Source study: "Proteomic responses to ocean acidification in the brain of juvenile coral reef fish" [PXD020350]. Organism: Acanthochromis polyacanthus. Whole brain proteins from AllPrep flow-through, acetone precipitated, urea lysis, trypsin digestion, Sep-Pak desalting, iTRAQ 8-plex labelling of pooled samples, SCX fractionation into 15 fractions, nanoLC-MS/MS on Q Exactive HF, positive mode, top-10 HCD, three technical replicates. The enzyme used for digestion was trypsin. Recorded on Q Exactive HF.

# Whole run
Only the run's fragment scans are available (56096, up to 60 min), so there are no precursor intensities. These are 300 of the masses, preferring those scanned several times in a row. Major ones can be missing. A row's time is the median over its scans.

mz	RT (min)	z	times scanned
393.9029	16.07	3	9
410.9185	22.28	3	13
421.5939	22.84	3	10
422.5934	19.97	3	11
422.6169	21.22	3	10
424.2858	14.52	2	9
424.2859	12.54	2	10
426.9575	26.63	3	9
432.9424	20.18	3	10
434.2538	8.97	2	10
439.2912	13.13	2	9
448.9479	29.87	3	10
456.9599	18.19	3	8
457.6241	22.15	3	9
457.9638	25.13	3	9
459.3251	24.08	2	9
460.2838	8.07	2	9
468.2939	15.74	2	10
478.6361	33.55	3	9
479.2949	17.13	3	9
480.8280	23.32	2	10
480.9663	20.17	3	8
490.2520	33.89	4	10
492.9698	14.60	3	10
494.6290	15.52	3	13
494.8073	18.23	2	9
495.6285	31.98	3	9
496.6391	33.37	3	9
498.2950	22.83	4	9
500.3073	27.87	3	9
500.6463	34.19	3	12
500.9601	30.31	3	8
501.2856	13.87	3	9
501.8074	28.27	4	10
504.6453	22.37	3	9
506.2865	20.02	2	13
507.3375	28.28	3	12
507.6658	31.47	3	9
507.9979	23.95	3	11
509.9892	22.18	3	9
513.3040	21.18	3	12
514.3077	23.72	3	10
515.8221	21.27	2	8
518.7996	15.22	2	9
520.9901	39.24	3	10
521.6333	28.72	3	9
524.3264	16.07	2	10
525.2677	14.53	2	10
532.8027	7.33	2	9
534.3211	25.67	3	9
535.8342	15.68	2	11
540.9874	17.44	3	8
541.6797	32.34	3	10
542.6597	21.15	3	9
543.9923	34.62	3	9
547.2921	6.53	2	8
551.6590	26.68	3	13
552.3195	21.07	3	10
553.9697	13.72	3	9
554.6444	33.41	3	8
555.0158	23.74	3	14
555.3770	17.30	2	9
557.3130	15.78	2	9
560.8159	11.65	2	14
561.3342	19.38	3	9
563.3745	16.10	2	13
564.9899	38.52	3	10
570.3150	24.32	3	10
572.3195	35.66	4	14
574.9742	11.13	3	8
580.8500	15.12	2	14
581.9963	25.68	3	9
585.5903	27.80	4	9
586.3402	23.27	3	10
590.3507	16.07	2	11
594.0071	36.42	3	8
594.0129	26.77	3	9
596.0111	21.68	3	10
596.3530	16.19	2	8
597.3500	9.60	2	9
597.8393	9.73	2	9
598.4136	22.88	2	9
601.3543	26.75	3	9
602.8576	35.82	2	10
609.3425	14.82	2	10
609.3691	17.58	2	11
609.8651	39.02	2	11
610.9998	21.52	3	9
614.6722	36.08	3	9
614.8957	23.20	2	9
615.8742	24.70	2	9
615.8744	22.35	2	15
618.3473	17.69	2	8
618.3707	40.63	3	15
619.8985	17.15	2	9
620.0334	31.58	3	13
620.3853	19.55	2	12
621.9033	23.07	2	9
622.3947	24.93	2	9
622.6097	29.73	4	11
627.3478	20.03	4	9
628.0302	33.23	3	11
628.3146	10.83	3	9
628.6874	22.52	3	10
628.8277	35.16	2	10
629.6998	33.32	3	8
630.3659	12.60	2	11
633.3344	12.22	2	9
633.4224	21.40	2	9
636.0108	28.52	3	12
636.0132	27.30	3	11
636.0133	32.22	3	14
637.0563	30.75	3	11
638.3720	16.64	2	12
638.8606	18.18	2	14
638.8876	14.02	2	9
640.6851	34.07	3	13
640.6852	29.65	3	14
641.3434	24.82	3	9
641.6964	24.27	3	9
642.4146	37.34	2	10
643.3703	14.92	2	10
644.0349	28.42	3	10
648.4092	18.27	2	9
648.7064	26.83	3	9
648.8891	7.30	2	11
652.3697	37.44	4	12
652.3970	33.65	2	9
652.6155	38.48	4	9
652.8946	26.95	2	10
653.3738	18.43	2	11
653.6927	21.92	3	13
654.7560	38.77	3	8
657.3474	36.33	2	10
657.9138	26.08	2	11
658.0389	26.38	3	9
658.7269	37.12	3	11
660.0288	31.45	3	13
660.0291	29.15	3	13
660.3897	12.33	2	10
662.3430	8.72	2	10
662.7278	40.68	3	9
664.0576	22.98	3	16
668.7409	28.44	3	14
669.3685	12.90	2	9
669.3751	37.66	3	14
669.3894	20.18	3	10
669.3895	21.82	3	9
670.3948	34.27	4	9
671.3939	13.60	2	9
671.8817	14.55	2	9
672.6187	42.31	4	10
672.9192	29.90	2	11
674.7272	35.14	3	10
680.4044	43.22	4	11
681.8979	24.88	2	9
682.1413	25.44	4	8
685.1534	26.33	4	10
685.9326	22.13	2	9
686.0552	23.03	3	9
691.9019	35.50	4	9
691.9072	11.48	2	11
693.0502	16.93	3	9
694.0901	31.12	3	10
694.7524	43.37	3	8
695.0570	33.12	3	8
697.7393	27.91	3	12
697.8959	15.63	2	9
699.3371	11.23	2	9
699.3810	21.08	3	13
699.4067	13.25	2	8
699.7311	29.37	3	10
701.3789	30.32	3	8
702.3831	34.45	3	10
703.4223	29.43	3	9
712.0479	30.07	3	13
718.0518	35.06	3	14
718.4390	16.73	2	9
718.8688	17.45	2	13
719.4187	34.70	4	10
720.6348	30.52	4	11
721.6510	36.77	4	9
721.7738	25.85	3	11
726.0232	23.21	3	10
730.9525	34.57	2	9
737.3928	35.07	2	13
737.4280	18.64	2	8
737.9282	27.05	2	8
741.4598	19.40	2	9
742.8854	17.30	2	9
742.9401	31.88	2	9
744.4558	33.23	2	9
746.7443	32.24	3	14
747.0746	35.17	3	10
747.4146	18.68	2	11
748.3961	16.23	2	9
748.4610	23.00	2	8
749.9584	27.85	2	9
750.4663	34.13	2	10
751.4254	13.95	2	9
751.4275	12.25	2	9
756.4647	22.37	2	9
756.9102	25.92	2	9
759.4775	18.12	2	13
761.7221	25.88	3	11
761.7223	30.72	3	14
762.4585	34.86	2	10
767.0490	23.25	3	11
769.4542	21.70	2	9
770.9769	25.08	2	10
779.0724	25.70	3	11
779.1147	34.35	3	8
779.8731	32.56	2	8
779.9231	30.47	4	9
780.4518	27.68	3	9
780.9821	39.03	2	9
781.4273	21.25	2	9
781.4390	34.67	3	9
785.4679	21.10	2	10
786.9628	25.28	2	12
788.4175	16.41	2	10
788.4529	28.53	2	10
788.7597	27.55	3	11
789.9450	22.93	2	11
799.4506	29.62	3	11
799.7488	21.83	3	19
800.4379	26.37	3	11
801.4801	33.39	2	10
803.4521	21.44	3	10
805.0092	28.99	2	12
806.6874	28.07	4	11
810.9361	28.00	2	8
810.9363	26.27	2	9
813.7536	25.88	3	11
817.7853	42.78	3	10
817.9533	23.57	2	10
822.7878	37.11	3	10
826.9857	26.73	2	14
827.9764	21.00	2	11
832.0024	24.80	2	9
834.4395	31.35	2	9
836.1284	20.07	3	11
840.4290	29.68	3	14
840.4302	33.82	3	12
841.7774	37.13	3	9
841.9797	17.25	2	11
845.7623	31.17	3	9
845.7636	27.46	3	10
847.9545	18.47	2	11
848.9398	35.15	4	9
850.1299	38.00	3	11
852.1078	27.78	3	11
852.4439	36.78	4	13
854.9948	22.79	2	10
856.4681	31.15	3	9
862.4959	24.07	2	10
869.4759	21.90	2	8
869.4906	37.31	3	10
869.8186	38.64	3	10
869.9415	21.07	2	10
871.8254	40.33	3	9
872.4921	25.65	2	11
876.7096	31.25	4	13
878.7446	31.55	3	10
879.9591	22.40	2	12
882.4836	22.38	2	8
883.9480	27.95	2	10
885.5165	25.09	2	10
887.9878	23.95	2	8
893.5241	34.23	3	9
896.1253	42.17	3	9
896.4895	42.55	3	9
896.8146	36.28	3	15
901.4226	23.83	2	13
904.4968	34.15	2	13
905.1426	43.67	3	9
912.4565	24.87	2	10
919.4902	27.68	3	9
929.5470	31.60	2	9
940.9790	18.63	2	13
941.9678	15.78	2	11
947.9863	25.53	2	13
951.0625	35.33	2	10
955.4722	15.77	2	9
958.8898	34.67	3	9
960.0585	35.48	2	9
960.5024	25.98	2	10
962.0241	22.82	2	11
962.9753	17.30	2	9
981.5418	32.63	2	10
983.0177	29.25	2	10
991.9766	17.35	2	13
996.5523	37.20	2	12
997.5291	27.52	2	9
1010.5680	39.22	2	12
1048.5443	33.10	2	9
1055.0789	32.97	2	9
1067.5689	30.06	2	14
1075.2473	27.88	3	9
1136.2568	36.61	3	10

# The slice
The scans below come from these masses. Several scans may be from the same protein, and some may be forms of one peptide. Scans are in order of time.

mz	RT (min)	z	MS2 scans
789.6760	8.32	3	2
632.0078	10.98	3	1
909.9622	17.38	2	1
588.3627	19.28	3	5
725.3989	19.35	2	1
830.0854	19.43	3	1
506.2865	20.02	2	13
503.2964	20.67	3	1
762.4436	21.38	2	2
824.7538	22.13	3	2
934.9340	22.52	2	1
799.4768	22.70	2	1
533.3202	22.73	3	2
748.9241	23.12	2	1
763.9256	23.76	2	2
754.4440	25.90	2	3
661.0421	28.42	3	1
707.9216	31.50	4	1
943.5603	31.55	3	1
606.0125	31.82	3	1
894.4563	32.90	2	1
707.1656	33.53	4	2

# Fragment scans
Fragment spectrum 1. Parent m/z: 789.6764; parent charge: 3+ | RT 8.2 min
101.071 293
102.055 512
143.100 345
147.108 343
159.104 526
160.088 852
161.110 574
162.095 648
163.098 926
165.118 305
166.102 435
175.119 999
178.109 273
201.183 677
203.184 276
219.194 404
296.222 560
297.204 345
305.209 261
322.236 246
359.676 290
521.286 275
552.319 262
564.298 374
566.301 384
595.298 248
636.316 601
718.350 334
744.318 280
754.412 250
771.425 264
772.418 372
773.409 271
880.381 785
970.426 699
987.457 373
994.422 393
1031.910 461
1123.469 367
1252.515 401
Call: [iTRAQ8plex]-SEDEDNEEQPGDEERER, probability 0.99
Source protein: Immunoglobulin superfamily member 3 (A0A3Q1EDA5)
Annotation: 101.071 Imm-Q, 102.055 Imm-E, 175.119 y1+, 305.209 tag ion, 359.676 y5++, 521.286 b2+, 636.316 b3+, 718.350 y5+, 744.318 y12++, 880.381 b5+, 970.426 y8-NH3+, 987.457 y8+, 994.422 b6+, 1123.469 b7+, 1252.515 b8+

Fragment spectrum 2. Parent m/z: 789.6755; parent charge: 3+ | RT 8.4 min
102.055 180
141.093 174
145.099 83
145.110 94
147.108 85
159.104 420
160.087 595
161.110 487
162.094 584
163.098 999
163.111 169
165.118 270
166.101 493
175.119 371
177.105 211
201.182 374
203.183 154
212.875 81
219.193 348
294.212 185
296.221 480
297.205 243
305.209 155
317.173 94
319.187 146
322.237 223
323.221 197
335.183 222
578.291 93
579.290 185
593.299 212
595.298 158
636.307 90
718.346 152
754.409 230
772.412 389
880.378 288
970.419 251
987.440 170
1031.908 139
Same precursor as scan 1 and at about the same time. Shared peaks include that scan's b3+, b5+, y1+, y5+ and y8+.
Call: [iTRAQ8plex]-SEDEDNEEQPGDEERER, probability 0.90
Source protein: Immunoglobulin superfamily member 3 (A0A3Q1EDA5)
Annotation: 102.055 Imm-E, 175.119 y1+, 305.209 tag ion, 636.307 b3+, 718.346 y5+, 880.378 b5+, 970.419 y8-NH3+, 987.440 y8+

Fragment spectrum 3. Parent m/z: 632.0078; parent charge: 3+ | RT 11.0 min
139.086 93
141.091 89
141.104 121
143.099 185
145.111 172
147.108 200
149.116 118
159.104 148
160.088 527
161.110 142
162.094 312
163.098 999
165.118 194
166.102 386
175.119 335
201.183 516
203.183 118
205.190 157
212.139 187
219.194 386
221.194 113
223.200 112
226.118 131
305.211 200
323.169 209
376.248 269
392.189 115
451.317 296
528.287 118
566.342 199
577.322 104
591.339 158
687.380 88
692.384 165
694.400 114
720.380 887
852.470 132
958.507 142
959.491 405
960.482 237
Call: [iTRAQ8plex]-ATGGEPPQSAQDK[iTRAQ8plex], probability 0.99
Source protein: Branchpoint-bridging protein (A0A3Q1GAS1)
Annotation: 305.211 tag ion, 323.169 PPQ internal, 376.248 b1+, 451.317 y1+, 566.342 y2+, 591.339 b4+, 692.384 a5+, 694.400 y3+, 720.380 b5+, 852.470 y5+

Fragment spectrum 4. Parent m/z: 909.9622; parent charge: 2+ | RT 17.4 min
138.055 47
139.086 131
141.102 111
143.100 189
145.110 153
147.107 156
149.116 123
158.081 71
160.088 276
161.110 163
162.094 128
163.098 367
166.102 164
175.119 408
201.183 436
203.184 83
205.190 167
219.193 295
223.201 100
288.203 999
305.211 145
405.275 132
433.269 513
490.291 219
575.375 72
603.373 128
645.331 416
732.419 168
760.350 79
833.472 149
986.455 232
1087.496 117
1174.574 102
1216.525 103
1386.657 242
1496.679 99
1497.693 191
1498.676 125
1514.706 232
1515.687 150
Call: [iTRAQ8plex]-QGIETPEDQNDLR, probability 0.99
Source protein: Branchpoint-bridging protein (A0A3Q1GAS1)
Annotation: 175.119 y1+, 288.203 y2+, 305.211 tag ion, 405.275 a1+, 433.269 b1+, 490.291 b2+, 575.375 a3+, 603.373 b3+, 645.331 y5+, 732.419 b4+, 760.350 y6+, 833.472 b5+, 986.455 y8+, 1087.496 y9+, 1174.574 b8+, 1216.525 y10+, 1386.657 y12+, 1514.706 b11-NH3+

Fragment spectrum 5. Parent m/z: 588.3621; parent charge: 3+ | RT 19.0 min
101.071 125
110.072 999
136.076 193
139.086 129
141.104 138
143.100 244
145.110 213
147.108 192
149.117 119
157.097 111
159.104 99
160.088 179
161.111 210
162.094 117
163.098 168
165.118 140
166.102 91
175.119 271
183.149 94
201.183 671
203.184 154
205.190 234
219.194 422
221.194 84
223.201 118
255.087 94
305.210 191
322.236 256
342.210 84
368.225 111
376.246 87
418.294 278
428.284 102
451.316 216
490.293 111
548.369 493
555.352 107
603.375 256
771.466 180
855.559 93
Call: [iTRAQ8plex]-AGGLPAHPPIPK[iTRAQ8plex], probability 0.99
Source protein: Nectin cell adhesion molecule 1b (A0A3Q1FJ38)
Annotation: 110.072 Imm-H, 305.210 tag ion, 376.246 b1+, 428.284 y5++, 451.316 y1+, 490.293 b3+, 548.369 y2+, 603.375 b4+, 771.466 b6+, 855.559 y5+

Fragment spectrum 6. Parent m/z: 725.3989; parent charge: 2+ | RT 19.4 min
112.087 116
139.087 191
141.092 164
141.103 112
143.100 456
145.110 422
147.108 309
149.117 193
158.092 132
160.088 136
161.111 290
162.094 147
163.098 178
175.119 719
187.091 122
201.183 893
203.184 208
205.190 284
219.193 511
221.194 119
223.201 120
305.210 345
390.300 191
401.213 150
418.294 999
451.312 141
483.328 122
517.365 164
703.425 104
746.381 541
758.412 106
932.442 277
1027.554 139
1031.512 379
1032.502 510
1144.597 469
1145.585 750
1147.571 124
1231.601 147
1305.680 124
Call: no confident match

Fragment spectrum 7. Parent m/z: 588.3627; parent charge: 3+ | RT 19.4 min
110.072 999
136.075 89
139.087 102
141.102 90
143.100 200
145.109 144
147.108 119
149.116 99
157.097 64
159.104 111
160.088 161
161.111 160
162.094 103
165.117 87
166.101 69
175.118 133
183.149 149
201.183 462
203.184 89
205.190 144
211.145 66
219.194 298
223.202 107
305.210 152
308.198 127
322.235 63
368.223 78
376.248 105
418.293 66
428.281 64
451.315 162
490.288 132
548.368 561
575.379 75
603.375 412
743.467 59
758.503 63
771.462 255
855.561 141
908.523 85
The same precursor as scan 5 and at about the same time. Recurring here: scan 5's b1+, b3+, b4+, b6+, y1+, y2+, y5+ and y5++.
Call: [iTRAQ8plex]-AGGLPAHPPIPK[iTRAQ8plex], probability 0.99
Source protein: Nectin cell adhesion molecule 1b (A0A3Q1FJ38)
Annotation: 110.072 Imm-H, 183.149 LP-CO internal, 211.145 LP internal, 305.210 tag ion, 376.248 b1+, 428.281 y5++, 451.315 y1+, 490.288 b3+, 548.368 y2+, 575.379 a4+, 603.375 b4+, 743.467 a6+, 758.503 y4+, 771.462 b6+, 855.561 y5+, 908.523 b7+

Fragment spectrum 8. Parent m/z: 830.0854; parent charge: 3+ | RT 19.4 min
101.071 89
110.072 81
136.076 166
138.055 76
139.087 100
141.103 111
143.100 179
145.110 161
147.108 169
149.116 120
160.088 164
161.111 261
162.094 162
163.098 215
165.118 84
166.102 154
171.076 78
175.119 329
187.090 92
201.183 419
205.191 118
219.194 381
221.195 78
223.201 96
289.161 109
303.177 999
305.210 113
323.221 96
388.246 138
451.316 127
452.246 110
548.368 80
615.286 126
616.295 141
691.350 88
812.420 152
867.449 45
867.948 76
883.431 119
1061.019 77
Call: [iTRAQ8plex]-M[Oxidation]TSDQYSLTIQGARPTDAGR, probability 0.90
Source protein: Immunoglobulin superfamily member 3 (A0A3Q1EDA5)
Annotation: 101.071 Imm-Q, 136.076 Imm-Y, 175.119 y1+, 303.177 y3+, 305.210 tag ion, 452.246 b1+, 616.295 y6+, 867.449 y16++, 867.948 y16++ isotope

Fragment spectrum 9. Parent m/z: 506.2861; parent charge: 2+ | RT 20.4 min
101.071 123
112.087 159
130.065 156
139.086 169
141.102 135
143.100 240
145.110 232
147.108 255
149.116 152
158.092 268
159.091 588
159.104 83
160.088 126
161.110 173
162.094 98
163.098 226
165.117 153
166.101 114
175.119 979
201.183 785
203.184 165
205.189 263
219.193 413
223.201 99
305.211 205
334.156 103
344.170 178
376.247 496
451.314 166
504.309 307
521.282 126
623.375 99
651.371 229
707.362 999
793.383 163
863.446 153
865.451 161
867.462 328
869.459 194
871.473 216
Call: no confident match

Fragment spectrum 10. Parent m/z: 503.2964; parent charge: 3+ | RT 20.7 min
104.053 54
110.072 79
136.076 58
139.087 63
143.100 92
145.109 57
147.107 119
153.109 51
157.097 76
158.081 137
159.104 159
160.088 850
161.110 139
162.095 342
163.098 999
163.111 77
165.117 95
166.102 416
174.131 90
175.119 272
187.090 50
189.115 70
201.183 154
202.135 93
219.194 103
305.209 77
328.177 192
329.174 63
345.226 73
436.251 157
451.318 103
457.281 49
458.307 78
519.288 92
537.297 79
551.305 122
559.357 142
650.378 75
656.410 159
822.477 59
Call: [iTRAQ8plex]-MTLTTPTIVAR, probability 0.99
Source protein: Nectin cell adhesion molecule 1b (A0A3Q1FJ38)
Annotation: 104.053 Imm-M, 175.119 y1+, 305.209 tag ion, 345.226 y3+, 436.251 b1+, 458.307 y4+, 519.288 b2-H2O+, 537.297 b2+, 559.357 y5+, 650.378 b3+, 656.410 y6+

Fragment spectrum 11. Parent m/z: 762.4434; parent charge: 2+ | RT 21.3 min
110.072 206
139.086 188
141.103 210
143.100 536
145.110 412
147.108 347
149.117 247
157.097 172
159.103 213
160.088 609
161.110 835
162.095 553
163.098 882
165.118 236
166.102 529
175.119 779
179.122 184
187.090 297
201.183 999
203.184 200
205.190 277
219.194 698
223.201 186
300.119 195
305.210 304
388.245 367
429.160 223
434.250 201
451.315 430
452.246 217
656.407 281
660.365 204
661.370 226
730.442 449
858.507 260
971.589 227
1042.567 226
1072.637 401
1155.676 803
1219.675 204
Compared with scan 10, the neutral mass is about 16.00 Da heavier. The peaks in common include scan 10's y1+ and y6+. Shifted by that mass: that scan's b1+ to 452.246.
Call: [iTRAQ8plex]-M[Oxidation]TLTTPTIVAR, probability 0.90
Source protein: Nectin cell adhesion molecule 1b (A0A3Q1FJ38)
Annotation: 175.119 y1+, 305.210 tag ion, 452.246 b1+, 656.407 y6+, 730.442 precursor-CH4SO++, 858.507 y8+, 971.589 y9+, 1072.637 y10+

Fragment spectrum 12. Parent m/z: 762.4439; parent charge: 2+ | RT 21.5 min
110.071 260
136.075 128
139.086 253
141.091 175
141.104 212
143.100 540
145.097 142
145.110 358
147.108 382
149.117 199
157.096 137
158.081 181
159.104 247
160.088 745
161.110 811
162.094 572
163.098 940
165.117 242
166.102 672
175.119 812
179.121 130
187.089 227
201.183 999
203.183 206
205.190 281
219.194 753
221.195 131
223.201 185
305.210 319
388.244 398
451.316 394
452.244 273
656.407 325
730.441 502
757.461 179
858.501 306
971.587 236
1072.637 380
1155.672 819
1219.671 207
The same precursor as scan 11 and at about the same time. The peaks in common include scan 11's b1+, y1+, y6+, y8+, y9+ and y10+.
Call: [iTRAQ8plex]-M[Oxidation]TLTTPTIVAR, probability 0.99
Source protein: Nectin cell adhesion molecule 1b (A0A3Q1FJ38)
Annotation: 175.119 y1+, 305.210 tag ion, 452.244 b1+, 656.407 y6+, 730.441 precursor-CH4SO++, 757.461 y7+, 858.501 y8+, 971.587 y9+, 1072.637 y10+

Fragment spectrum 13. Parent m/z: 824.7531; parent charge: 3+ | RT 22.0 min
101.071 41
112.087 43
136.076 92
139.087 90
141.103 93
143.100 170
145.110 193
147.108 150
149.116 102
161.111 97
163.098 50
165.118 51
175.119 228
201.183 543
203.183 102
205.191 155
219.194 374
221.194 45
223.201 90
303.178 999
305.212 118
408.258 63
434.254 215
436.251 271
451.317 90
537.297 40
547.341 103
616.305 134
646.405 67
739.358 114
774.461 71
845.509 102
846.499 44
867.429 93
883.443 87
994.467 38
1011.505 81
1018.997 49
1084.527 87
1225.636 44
Compared with scan 8, this peptide measures about 16.00 Da lighter. The peaks in common include that scan's y1+, y3+ and y6+. Moved by the same mass: that scan's b1+ to 436.251.
Call: [iTRAQ8plex]-MTSDQYSLTIQGARPTDAGR, probability 0.90
Source protein: Immunoglobulin superfamily member 3 (A0A3Q1EDA5)
Annotation: 101.071 Imm-Q, 112.087 Imm-R-NH3, 136.076 Imm-Y, 175.119 y1+, 303.178 y3+, 305.212 tag ion, 408.258 a1+, 436.251 b1+, 537.297 b2+, 616.305 y6+, 739.358 b4+, 867.429 b5+, 883.443 y9-NH3+, 1011.505 y10-NH3+, 1018.997 y19++, 1225.636 y12-NH3+

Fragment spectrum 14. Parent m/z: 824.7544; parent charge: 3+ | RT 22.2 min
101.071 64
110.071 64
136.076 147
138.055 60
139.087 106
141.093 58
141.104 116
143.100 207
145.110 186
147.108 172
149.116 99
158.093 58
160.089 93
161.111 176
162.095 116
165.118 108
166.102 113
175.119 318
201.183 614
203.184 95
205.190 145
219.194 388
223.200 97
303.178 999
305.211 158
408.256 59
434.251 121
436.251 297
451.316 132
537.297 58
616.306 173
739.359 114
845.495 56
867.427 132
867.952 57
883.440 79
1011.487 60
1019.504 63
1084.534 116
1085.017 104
Same precursor as scan 13 and at about the same time. Shared peaks include scan 13's b1+, b2+, b4+, b5+, y1+, y3+ and y6+.
Call: [iTRAQ8plex]-MTSDQYSLTIQGARPTDAGR, probability 0.90
Source protein: Immunoglobulin superfamily member 3 (A0A3Q1EDA5)
Annotation: 101.071 Imm-Q, 136.076 Imm-Y, 158.093 y1-NH3+, 175.119 y1+, 303.178 y3+, 305.211 tag ion, 408.256 a1+, 436.251 b1+, 537.297 b2+, 616.306 y6+, 739.359 b4+, 867.427 b5+, 883.440 y9-NH3+, 1011.487 y10-NH3+, 1019.504 b16-NH3++

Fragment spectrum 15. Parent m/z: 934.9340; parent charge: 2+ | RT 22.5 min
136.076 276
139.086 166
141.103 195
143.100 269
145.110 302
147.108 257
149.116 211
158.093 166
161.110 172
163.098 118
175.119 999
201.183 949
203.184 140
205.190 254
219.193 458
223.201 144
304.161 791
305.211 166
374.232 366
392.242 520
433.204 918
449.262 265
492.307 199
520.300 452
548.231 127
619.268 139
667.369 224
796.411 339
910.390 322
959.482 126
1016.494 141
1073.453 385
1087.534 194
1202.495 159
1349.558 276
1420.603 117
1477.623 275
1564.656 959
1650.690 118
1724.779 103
Call: [iTRAQ8plex]-SGAFEYGAYADEER, probability 0.99
Source protein: Immunoglobulin superfamily member 3 (A0A3Q1EDA5)
Annotation: 136.076 Imm-Y, 158.093 y1-NH3+, 175.119 y1+, 304.161 y2+, 305.211 tag ion, 392.242 b1+, 433.204 y3+, 449.262 b2+, 492.307 a3+, 520.300 b3+, 548.231 y4+, 619.268 y5+, 667.369 b4+, 796.411 b5+, 910.390 y8+, 959.482 b6+, 1016.494 b7+, 1073.453 y9+, 1087.534 b8+, 1202.495 y10+, 1349.558 y11+, 1420.603 y12+, 1477.623 y13+

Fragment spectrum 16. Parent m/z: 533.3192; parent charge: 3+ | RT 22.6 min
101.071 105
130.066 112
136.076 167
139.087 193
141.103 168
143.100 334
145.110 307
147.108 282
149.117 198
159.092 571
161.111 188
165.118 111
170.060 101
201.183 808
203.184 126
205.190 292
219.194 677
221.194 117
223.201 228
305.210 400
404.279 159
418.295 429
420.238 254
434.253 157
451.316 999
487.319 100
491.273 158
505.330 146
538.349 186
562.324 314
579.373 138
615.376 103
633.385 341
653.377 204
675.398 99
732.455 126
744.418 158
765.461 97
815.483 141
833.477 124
Call: [iTRAQ8plex]-ISQVTWQK[iTRAQ8plex], probability 0.99
Source protein: Nectin cell adhesion molecule 1b (A0A3Q1FJ38)
Annotation: 101.071 Imm-Q, 159.092 Imm-W, 305.210 tag ion, 418.295 b1+, 451.316 y1+, 487.319 b2-H2O+, 505.330 b2+, 579.373 y2+, 615.376 b3-H2O+, 633.385 b3+, 732.455 b4+, 765.461 y3+, 815.483 b5-H2O+

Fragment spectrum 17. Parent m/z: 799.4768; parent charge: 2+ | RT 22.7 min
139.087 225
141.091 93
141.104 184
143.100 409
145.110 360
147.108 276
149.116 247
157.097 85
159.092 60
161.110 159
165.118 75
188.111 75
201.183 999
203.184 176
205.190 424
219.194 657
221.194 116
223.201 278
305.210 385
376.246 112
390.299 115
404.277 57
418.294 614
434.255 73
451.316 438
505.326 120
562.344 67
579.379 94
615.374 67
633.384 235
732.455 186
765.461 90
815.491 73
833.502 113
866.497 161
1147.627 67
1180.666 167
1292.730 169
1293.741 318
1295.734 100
Same neutral mass as scan 16, in a different charge state and at about the same time. Recurring here: scan 16's b1+, b2+, b3+, b4+, y1+, y2+ and y3+.
Call: [iTRAQ8plex]-ISQVTWQK[iTRAQ8plex], probability 0.99
Source protein: Nectin cell adhesion molecule 1b (A0A3Q1FJ38)
Annotation: 159.092 Imm-W, 305.210 tag ion, 390.299 a1+, 418.294 b1+, 451.316 y1+, 505.326 b2+, 562.344 y2-NH3+, 579.379 y2+, 615.374 b3-H2O+, 633.384 b3+, 732.455 b4+, 765.461 y3+, 815.491 b5-H2O+, 833.502 b5+, 866.497 y4+, 1147.627 b7+, 1180.666 y7+

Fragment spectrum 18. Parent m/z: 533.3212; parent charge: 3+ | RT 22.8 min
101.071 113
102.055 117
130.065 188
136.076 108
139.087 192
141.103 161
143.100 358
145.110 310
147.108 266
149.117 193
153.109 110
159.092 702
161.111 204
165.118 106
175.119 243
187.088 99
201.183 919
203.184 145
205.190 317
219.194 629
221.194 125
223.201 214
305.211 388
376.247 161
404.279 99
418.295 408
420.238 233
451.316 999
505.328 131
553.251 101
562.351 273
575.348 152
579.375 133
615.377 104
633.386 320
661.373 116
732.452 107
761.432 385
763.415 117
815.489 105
The same neutral mass as scan 17, in a different charge state and at about the same time. The peaks in common include that scan's b1+, b2+, b3+, b4+, y1+ and y2+.
Call: [iTRAQ8plex]-ISQVTWQK[iTRAQ8plex], probability 0.99
Source protein: Nectin cell adhesion molecule 1b (A0A3Q1FJ38)
Annotation: 101.071 Imm-Q, 159.092 Imm-W, 305.211 tag ion, 418.295 b1+, 451.316 y1+, 505.328 b2+, 562.351 y2-NH3+, 579.375 y2+, 615.377 b3-H2O+, 633.386 b3+, 732.452 b4+, 815.489 b5-H2O+

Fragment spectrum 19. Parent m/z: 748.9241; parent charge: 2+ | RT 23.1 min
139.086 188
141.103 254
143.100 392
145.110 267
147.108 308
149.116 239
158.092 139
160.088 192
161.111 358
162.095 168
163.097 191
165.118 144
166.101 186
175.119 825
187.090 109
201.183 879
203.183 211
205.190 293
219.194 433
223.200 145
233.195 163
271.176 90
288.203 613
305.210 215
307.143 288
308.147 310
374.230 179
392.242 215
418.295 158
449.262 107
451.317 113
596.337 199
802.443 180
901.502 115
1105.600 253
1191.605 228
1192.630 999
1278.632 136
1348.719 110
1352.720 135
Call: [iTRAQ8plex]-SGFVGTQVELR, probability 0.99
Source protein: Nectin cell adhesion molecule 1b (A0A3Q1FJ38)
Annotation: 158.092 y1-NH3+, 175.119 y1+, 271.176 y2-NH3+, 288.203 y2+, 305.210 tag ion, 392.242 b1+, 449.262 b2+, 596.337 b3+, 802.443 y7+, 901.502 y8+, 1105.600 y10+, 1192.630 b9-NH3+

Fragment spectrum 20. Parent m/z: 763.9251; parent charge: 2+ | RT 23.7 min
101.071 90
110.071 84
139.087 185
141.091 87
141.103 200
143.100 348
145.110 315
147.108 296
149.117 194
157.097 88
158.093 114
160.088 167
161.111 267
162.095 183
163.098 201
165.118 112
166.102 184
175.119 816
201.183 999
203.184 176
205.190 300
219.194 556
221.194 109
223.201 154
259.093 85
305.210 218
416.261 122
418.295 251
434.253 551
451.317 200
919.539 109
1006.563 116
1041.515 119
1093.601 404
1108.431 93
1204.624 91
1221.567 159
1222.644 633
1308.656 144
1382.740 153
Call: [iTRAQ8plex]-ESSGFTQVLVR, probability 0.99
Source protein: Immunoglobulin superfamily member 3 (A0A3Q1EDA5)
Annotation: 101.071 Imm-Q, 158.093 y1-NH3+, 175.119 y1+, 305.210 tag ion, 434.253 b1+, 919.539 y8+, 1006.563 y9+, 1041.515 b7+, 1093.601 y10+

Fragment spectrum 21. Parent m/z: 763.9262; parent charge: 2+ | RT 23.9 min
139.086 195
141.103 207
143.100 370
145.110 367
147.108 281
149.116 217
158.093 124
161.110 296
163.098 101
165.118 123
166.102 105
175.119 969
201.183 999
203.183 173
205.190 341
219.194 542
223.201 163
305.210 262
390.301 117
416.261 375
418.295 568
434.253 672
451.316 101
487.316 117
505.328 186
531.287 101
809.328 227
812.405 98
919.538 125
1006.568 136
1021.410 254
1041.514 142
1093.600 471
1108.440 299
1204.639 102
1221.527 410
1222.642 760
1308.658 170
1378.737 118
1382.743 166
Same precursor as scan 20 and at about the same time. The peaks in common include that scan's b1+, b7+, y1+, y8+, y9+ and y10+.
Call: [iTRAQ8plex]-ESSGFTQVLVR, probability 0.99
Source protein: Immunoglobulin superfamily member 3 (A0A3Q1EDA5)
Annotation: 158.093 y1-NH3+, 175.119 y1+, 305.210 tag ion, 434.253 b1+, 812.405 b5+, 919.538 y8+, 1006.568 y9+, 1041.514 b7+, 1093.600 y10+

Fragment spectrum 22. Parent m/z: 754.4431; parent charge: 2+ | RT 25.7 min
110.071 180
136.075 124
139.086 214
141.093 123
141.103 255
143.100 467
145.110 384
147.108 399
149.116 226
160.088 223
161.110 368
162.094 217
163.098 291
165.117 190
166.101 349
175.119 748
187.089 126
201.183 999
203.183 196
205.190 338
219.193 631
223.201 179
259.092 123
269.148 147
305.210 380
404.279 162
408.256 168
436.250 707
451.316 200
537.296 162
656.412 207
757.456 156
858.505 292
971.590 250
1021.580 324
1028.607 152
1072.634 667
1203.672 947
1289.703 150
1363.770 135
The same neutral mass as scan 10, in a different charge state, but 5 min later. The peaks in common include that scan's b1+, b2+, y1+ and y6+.
Call: [iTRAQ8plex]-MTLTTPTIVAR, probability 0.99
Source protein: Nectin cell adhesion molecule 1b (A0A3Q1FJ38)
Annotation: 175.119 y1+, 305.210 tag ion, 408.256 a1+, 436.250 b1+, 537.296 b2+, 656.412 y6+, 757.456 y7+, 858.505 y8+, 971.590 y9+, 1072.634 y10+

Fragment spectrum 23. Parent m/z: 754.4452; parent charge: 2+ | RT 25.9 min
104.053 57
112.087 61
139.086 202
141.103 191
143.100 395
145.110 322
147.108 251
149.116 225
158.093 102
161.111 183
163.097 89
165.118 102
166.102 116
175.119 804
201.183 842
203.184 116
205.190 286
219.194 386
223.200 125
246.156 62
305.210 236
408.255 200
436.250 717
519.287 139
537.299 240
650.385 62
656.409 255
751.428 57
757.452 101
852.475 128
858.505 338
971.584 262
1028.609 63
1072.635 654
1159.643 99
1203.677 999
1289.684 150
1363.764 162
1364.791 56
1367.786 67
Same precursor as scan 22 and at about the same time. Recurring here: scan 22's b1+, b2+, y1+, y6+, y7+, y8+, y9+ and y10+.
Call: [iTRAQ8plex]-MTLTTPTIVAR, probability 0.99
Source protein: Nectin cell adhesion molecule 1b (A0A3Q1FJ38)
Annotation: 104.053 Imm-M, 112.087 Imm-R-NH3, 158.093 y1-NH3+, 175.119 y1+, 246.156 y2+, 305.210 tag ion, 408.255 a1+, 436.250 b1+, 519.287 b2-H2O+, 537.299 b2+, 650.385 b3+, 656.409 y6+, 751.428 b4+, 757.452 y7+, 852.475 b5+, 858.505 y8+, 971.584 y9+, 1072.635 y10+

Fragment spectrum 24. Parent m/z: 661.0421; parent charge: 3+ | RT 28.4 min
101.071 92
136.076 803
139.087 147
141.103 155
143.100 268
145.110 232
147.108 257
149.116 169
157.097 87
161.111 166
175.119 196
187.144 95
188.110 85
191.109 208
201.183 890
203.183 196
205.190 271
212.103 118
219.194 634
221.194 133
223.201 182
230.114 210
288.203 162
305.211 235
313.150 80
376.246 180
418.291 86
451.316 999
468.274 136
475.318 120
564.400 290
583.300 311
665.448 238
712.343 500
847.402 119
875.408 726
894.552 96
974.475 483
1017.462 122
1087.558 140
Call: [iTRAQ8plex]-YDEYVLTQTIK[iTRAQ8plex], probability 0.99
Source protein: Zgc:153704 (A0A3Q1GA18)
Annotation: 101.071 Imm-Q, 136.076 Imm-Y, 212.103 TQ-H2O internal, 230.114 TQ internal, 305.211 tag ion, 451.316 y1+, 468.274 b1+, 564.400 y2+, 583.300 b2+, 665.448 y3+, 712.343 b3+, 875.408 b4+, 894.552 y5+, 974.475 b5+, 1087.558 b6+

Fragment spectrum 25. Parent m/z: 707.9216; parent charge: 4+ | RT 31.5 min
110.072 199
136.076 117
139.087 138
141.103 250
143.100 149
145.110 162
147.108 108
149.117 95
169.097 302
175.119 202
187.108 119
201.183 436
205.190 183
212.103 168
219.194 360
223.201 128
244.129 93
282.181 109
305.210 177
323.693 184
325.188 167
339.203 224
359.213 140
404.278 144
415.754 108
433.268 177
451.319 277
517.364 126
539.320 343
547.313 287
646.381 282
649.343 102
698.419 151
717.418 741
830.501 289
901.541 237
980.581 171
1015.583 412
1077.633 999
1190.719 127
Call: [iTRAQ8plex]-QNVAIANPALGVSVLPPFK[iTRAQ8plex]ER, probability 0.99
Source protein: Nectin cell adhesion molecule 1b (A0A3Q1FJ38)
Annotation: 141.103 PA-CO internal, 169.097 PA internal, 175.119 y1+, 187.108 VS internal, 212.103 NP internal, 244.129 GVS internal, 282.181 PAL internal, 305.210 tag ion, 339.203 PALG internal, 433.268 b1+, 539.320 y6++, 547.313 b2+, 646.381 b3+, 717.418 b4+, 830.501 b5+, 901.541 b6+, 980.581 y5+, 1015.583 b7+, 1077.633 y6+, 1190.719 y7+

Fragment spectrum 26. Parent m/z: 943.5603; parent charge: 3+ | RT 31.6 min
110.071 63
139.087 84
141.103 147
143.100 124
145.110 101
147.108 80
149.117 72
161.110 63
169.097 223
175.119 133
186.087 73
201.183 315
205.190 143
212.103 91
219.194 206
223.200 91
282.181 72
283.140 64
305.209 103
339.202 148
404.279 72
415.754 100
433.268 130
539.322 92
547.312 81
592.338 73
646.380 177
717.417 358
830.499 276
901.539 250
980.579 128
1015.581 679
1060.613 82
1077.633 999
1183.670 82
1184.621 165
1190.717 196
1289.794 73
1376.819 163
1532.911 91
Same neutral mass as scan 25, at another charge and at about the same time. Recurring here: that scan's b5+, b6+, b7+, y1+, y5+, y6+, y6++ and y7+.
Call: [iTRAQ8plex]-QNVAIANPALGVSVLPPFK[iTRAQ8plex]ER, probability 0.99
Source protein: Nectin cell adhesion molecule 1b (A0A3Q1FJ38)
Annotation: 141.103 PA-CO internal, 169.097 PA internal, 175.119 y1+, 186.087 AN internal, 212.103 NP internal, 282.181 PAL internal, 283.140 ANP internal, 305.209 tag ion, 339.202 PALG internal, 433.268 b1+, 539.322 y6++, 547.312 b2+, 646.380 b3+, 717.417 b4+, 830.499 b5+, 901.539 b6+, 980.579 y5+, 1015.581 b7+, 1060.613 y6-NH3+, 1077.633 y6+, 1183.670 b9+, 1190.717 y7+, 1289.794 y8+, 1376.819 y9+, 1532.911 y11+

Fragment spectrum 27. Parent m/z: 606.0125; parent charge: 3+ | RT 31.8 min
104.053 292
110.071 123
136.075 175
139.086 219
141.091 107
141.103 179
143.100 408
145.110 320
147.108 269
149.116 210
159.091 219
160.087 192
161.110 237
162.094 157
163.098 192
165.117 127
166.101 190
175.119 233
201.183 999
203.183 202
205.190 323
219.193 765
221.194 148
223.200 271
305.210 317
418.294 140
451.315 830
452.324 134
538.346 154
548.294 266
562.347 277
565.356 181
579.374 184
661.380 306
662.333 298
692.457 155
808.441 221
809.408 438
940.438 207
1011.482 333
Call: [iTRAQ8plex]-NENFMALLQK[iTRAQ8plex], probability 0.99
Source protein: NHS-like 2 (A0A3Q1ELU3)
Annotation: 104.053 Imm-M, 305.210 tag ion, 451.315 y1+, 548.294 b2+, 562.347 y2-NH3+, 579.374 y2+, 662.333 b3+, 692.457 y3+, 809.408 b4+, 940.438 b5+, 1011.482 b6+

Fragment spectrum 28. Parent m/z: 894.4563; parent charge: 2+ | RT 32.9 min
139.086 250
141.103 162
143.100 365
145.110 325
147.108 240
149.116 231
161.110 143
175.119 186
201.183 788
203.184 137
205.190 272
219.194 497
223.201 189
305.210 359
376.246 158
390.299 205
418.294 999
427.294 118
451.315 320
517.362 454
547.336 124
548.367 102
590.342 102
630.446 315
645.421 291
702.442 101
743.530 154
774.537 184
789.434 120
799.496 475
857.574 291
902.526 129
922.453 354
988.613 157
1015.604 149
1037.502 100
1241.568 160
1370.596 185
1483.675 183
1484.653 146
Call: [iTRAQ8plex]-IEGFDGNWYLNR, probability 0.90
Source protein: Nectin cell adhesion molecule 1b (A0A3Q1FJ38)
Annotation: 175.119 y1+, 305.210 tag ion, 390.299 a1+, 418.294 b1+, 547.336 b2+, 922.453 y7+, 1037.502 b7+, 1241.568 y10+, 1370.596 y11+
Probable second peptide in the scan: [iTRAQ8plex]-AVDAQLLPLIK[iTRAQ8plex], 2+, precursor 895.07. Ions: 451.315 y1+, 590.342 b3+, 774.537 y4+, 789.434 b5+, 1015.604 b7+

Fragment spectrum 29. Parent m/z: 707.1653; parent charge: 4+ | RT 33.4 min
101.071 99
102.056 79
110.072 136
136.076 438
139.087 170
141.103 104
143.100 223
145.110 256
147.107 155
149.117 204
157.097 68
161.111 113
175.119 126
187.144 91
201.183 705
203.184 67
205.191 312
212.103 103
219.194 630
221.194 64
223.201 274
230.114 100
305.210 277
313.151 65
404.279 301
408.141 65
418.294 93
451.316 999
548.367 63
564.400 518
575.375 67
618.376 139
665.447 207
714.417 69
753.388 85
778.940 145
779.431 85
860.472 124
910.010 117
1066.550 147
Compared with scan 24, the neutral mass is about 844.53 Da heavier. The peaks in common include scan 24's y1+, y2+ and y3+.
Call: [iTRAQ8plex]-VVDVK[iTRAQ8plex]YDEYVLTQTIK[iTRAQ8plex], probability 0.99
Source protein: Zgc:153704 (A0A3Q1GA18)
Annotation: 101.071 Imm-Q, 102.056 Imm-E, 136.076 Imm-Y, 305.210 tag ion, 404.279 b1+, 408.141 YDE internal, 451.316 y1+, 564.400 y2+, 575.375 b5++, 618.376 b3+, 665.447 y3+, 714.417 b7++, 778.940 b8++, 860.472 b9++, 910.010 b10++

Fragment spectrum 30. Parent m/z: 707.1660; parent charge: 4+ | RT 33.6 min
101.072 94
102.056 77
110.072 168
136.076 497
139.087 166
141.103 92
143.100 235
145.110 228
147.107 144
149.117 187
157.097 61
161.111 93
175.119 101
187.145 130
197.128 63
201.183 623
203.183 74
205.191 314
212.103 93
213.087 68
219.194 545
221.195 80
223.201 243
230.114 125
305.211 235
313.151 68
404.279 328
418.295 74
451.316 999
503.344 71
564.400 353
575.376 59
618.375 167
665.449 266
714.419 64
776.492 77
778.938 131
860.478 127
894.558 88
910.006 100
Same precursor as scan 29 and at about the same time. Shared peaks include scan 29's b5++, b7++, b8++, b9++, b10++, y1+, y2+ and y3+.
Call: [iTRAQ8plex]-VVDVK[iTRAQ8plex]YDEYVLTQTIK[iTRAQ8plex], probability 0.99
Source protein: Zgc:153704 (A0A3Q1GA18)
Annotation: 101.072 Imm-Q, 102.056 Imm-E, 136.076 Imm-Y, 212.103 TQ-H2O internal, 230.114 TQ internal, 305.211 tag ion, 404.279 b1+, 451.316 y1+, 503.344 b2+, 564.400 y2+, 575.376 b5++, 618.375 b3+, 665.449 y3+, 714.419 b7++, 778.938 b8++, 860.478 b9++, 894.558 y5+, 910.006 b10++

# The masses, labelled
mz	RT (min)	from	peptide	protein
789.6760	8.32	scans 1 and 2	[iTRAQ8plex]-SEDEDNEEQPGDEERER	Immunoglobulin superfamily member 3 (A0A3Q1EDA5)
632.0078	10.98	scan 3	[iTRAQ8plex]-ATGGEPPQSAQDK[iTRAQ8plex]	Branchpoint-bridging protein (A0A3Q1GAS1)
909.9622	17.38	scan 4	[iTRAQ8plex]-QGIETPEDQNDLR	Branchpoint-bridging protein (A0A3Q1GAS1)
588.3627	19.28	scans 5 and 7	[iTRAQ8plex]-AGGLPAHPPIPK[iTRAQ8plex]	Nectin cell adhesion molecule 1b (A0A3Q1FJ38)
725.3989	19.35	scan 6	unassigned	-
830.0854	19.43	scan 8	[iTRAQ8plex]-M[Oxidation]TSDQYSLTIQGARPTDAGR	Immunoglobulin superfamily member 3 (A0A3Q1EDA5)
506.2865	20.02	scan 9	unassigned	-
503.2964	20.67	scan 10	[iTRAQ8plex]-MTLTTPTIVAR	Nectin cell adhesion molecule 1b (A0A3Q1FJ38)
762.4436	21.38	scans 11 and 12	[iTRAQ8plex]-M[Oxidation]TLTTPTIVAR	Nectin cell adhesion molecule 1b (A0A3Q1FJ38)
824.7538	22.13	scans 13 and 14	[iTRAQ8plex]-MTSDQYSLTIQGARPTDAGR	Immunoglobulin superfamily member 3 (A0A3Q1EDA5)
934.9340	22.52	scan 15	[iTRAQ8plex]-SGAFEYGAYADEER	Immunoglobulin superfamily member 3 (A0A3Q1EDA5)
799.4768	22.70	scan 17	[iTRAQ8plex]-ISQVTWQK[iTRAQ8plex]	Nectin cell adhesion molecule 1b (A0A3Q1FJ38)
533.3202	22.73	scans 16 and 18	[iTRAQ8plex]-ISQVTWQK[iTRAQ8plex]	Nectin cell adhesion molecule 1b (A0A3Q1FJ38)
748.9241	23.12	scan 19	[iTRAQ8plex]-SGFVGTQVELR	Nectin cell adhesion molecule 1b (A0A3Q1FJ38)
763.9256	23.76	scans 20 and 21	[iTRAQ8plex]-ESSGFTQVLVR	Immunoglobulin superfamily member 3 (A0A3Q1EDA5)
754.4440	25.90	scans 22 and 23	[iTRAQ8plex]-MTLTTPTIVAR	Nectin cell adhesion molecule 1b (A0A3Q1FJ38)
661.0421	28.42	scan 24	[iTRAQ8plex]-YDEYVLTQTIK[iTRAQ8plex]	Zgc:153704 (A0A3Q1GA18)
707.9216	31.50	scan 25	[iTRAQ8plex]-QNVAIANPALGVSVLPPFK[iTRAQ8plex]ER	Nectin cell adhesion molecule 1b (A0A3Q1FJ38)
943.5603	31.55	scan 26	[iTRAQ8plex]-QNVAIANPALGVSVLPPFK[iTRAQ8plex]ER	Nectin cell adhesion molecule 1b (A0A3Q1FJ38)
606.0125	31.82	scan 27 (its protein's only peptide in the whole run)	[iTRAQ8plex]-NENFMALLQK[iTRAQ8plex]	NHS-like 2 (A0A3Q1ELU3) (rests on one peptide)
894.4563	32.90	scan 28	[iTRAQ8plex]-IEGFDGNWYLNR	Nectin cell adhesion molecule 1b (A0A3Q1FJ38)
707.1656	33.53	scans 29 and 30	[iTRAQ8plex]-VVDVK[iTRAQ8plex]YDEYVLTQTIK[iTRAQ8plex]	Zgc:153704 (A0A3Q1GA18)

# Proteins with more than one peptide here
- Scans 1, 2, 8, 13, 14, 15, 20 and 21: 4 peptides of Immunoglobulin superfamily member 3 (A0A3Q1EDA5). These scans cover residues 748-761, 812-822, 870-886 and 920-939 of its 1056 residues.
- Scans 3 and 4: 2 peptides of Branchpoint-bridging protein (A0A3Q1GAS1). These scans cover residues 305-317 and 380-392 of its 678 residues.
- Scans 5, 7, 10, 11, 12, 16, 17, 18, 19, 22, 23, 25, 26 and 28: 6 peptides of Nectin cell adhesion molecule 1b (A0A3Q1FJ38). These scans cover residues 31-41, 53-60, 67-87, 148-158, 248-259 and 401-412 of its 499 residues.
- Scans 24, 29 and 30: 2 peptides of Zgc:153704 (A0A3Q1GA18). These scans cover residues 114-129 of its 183 residues.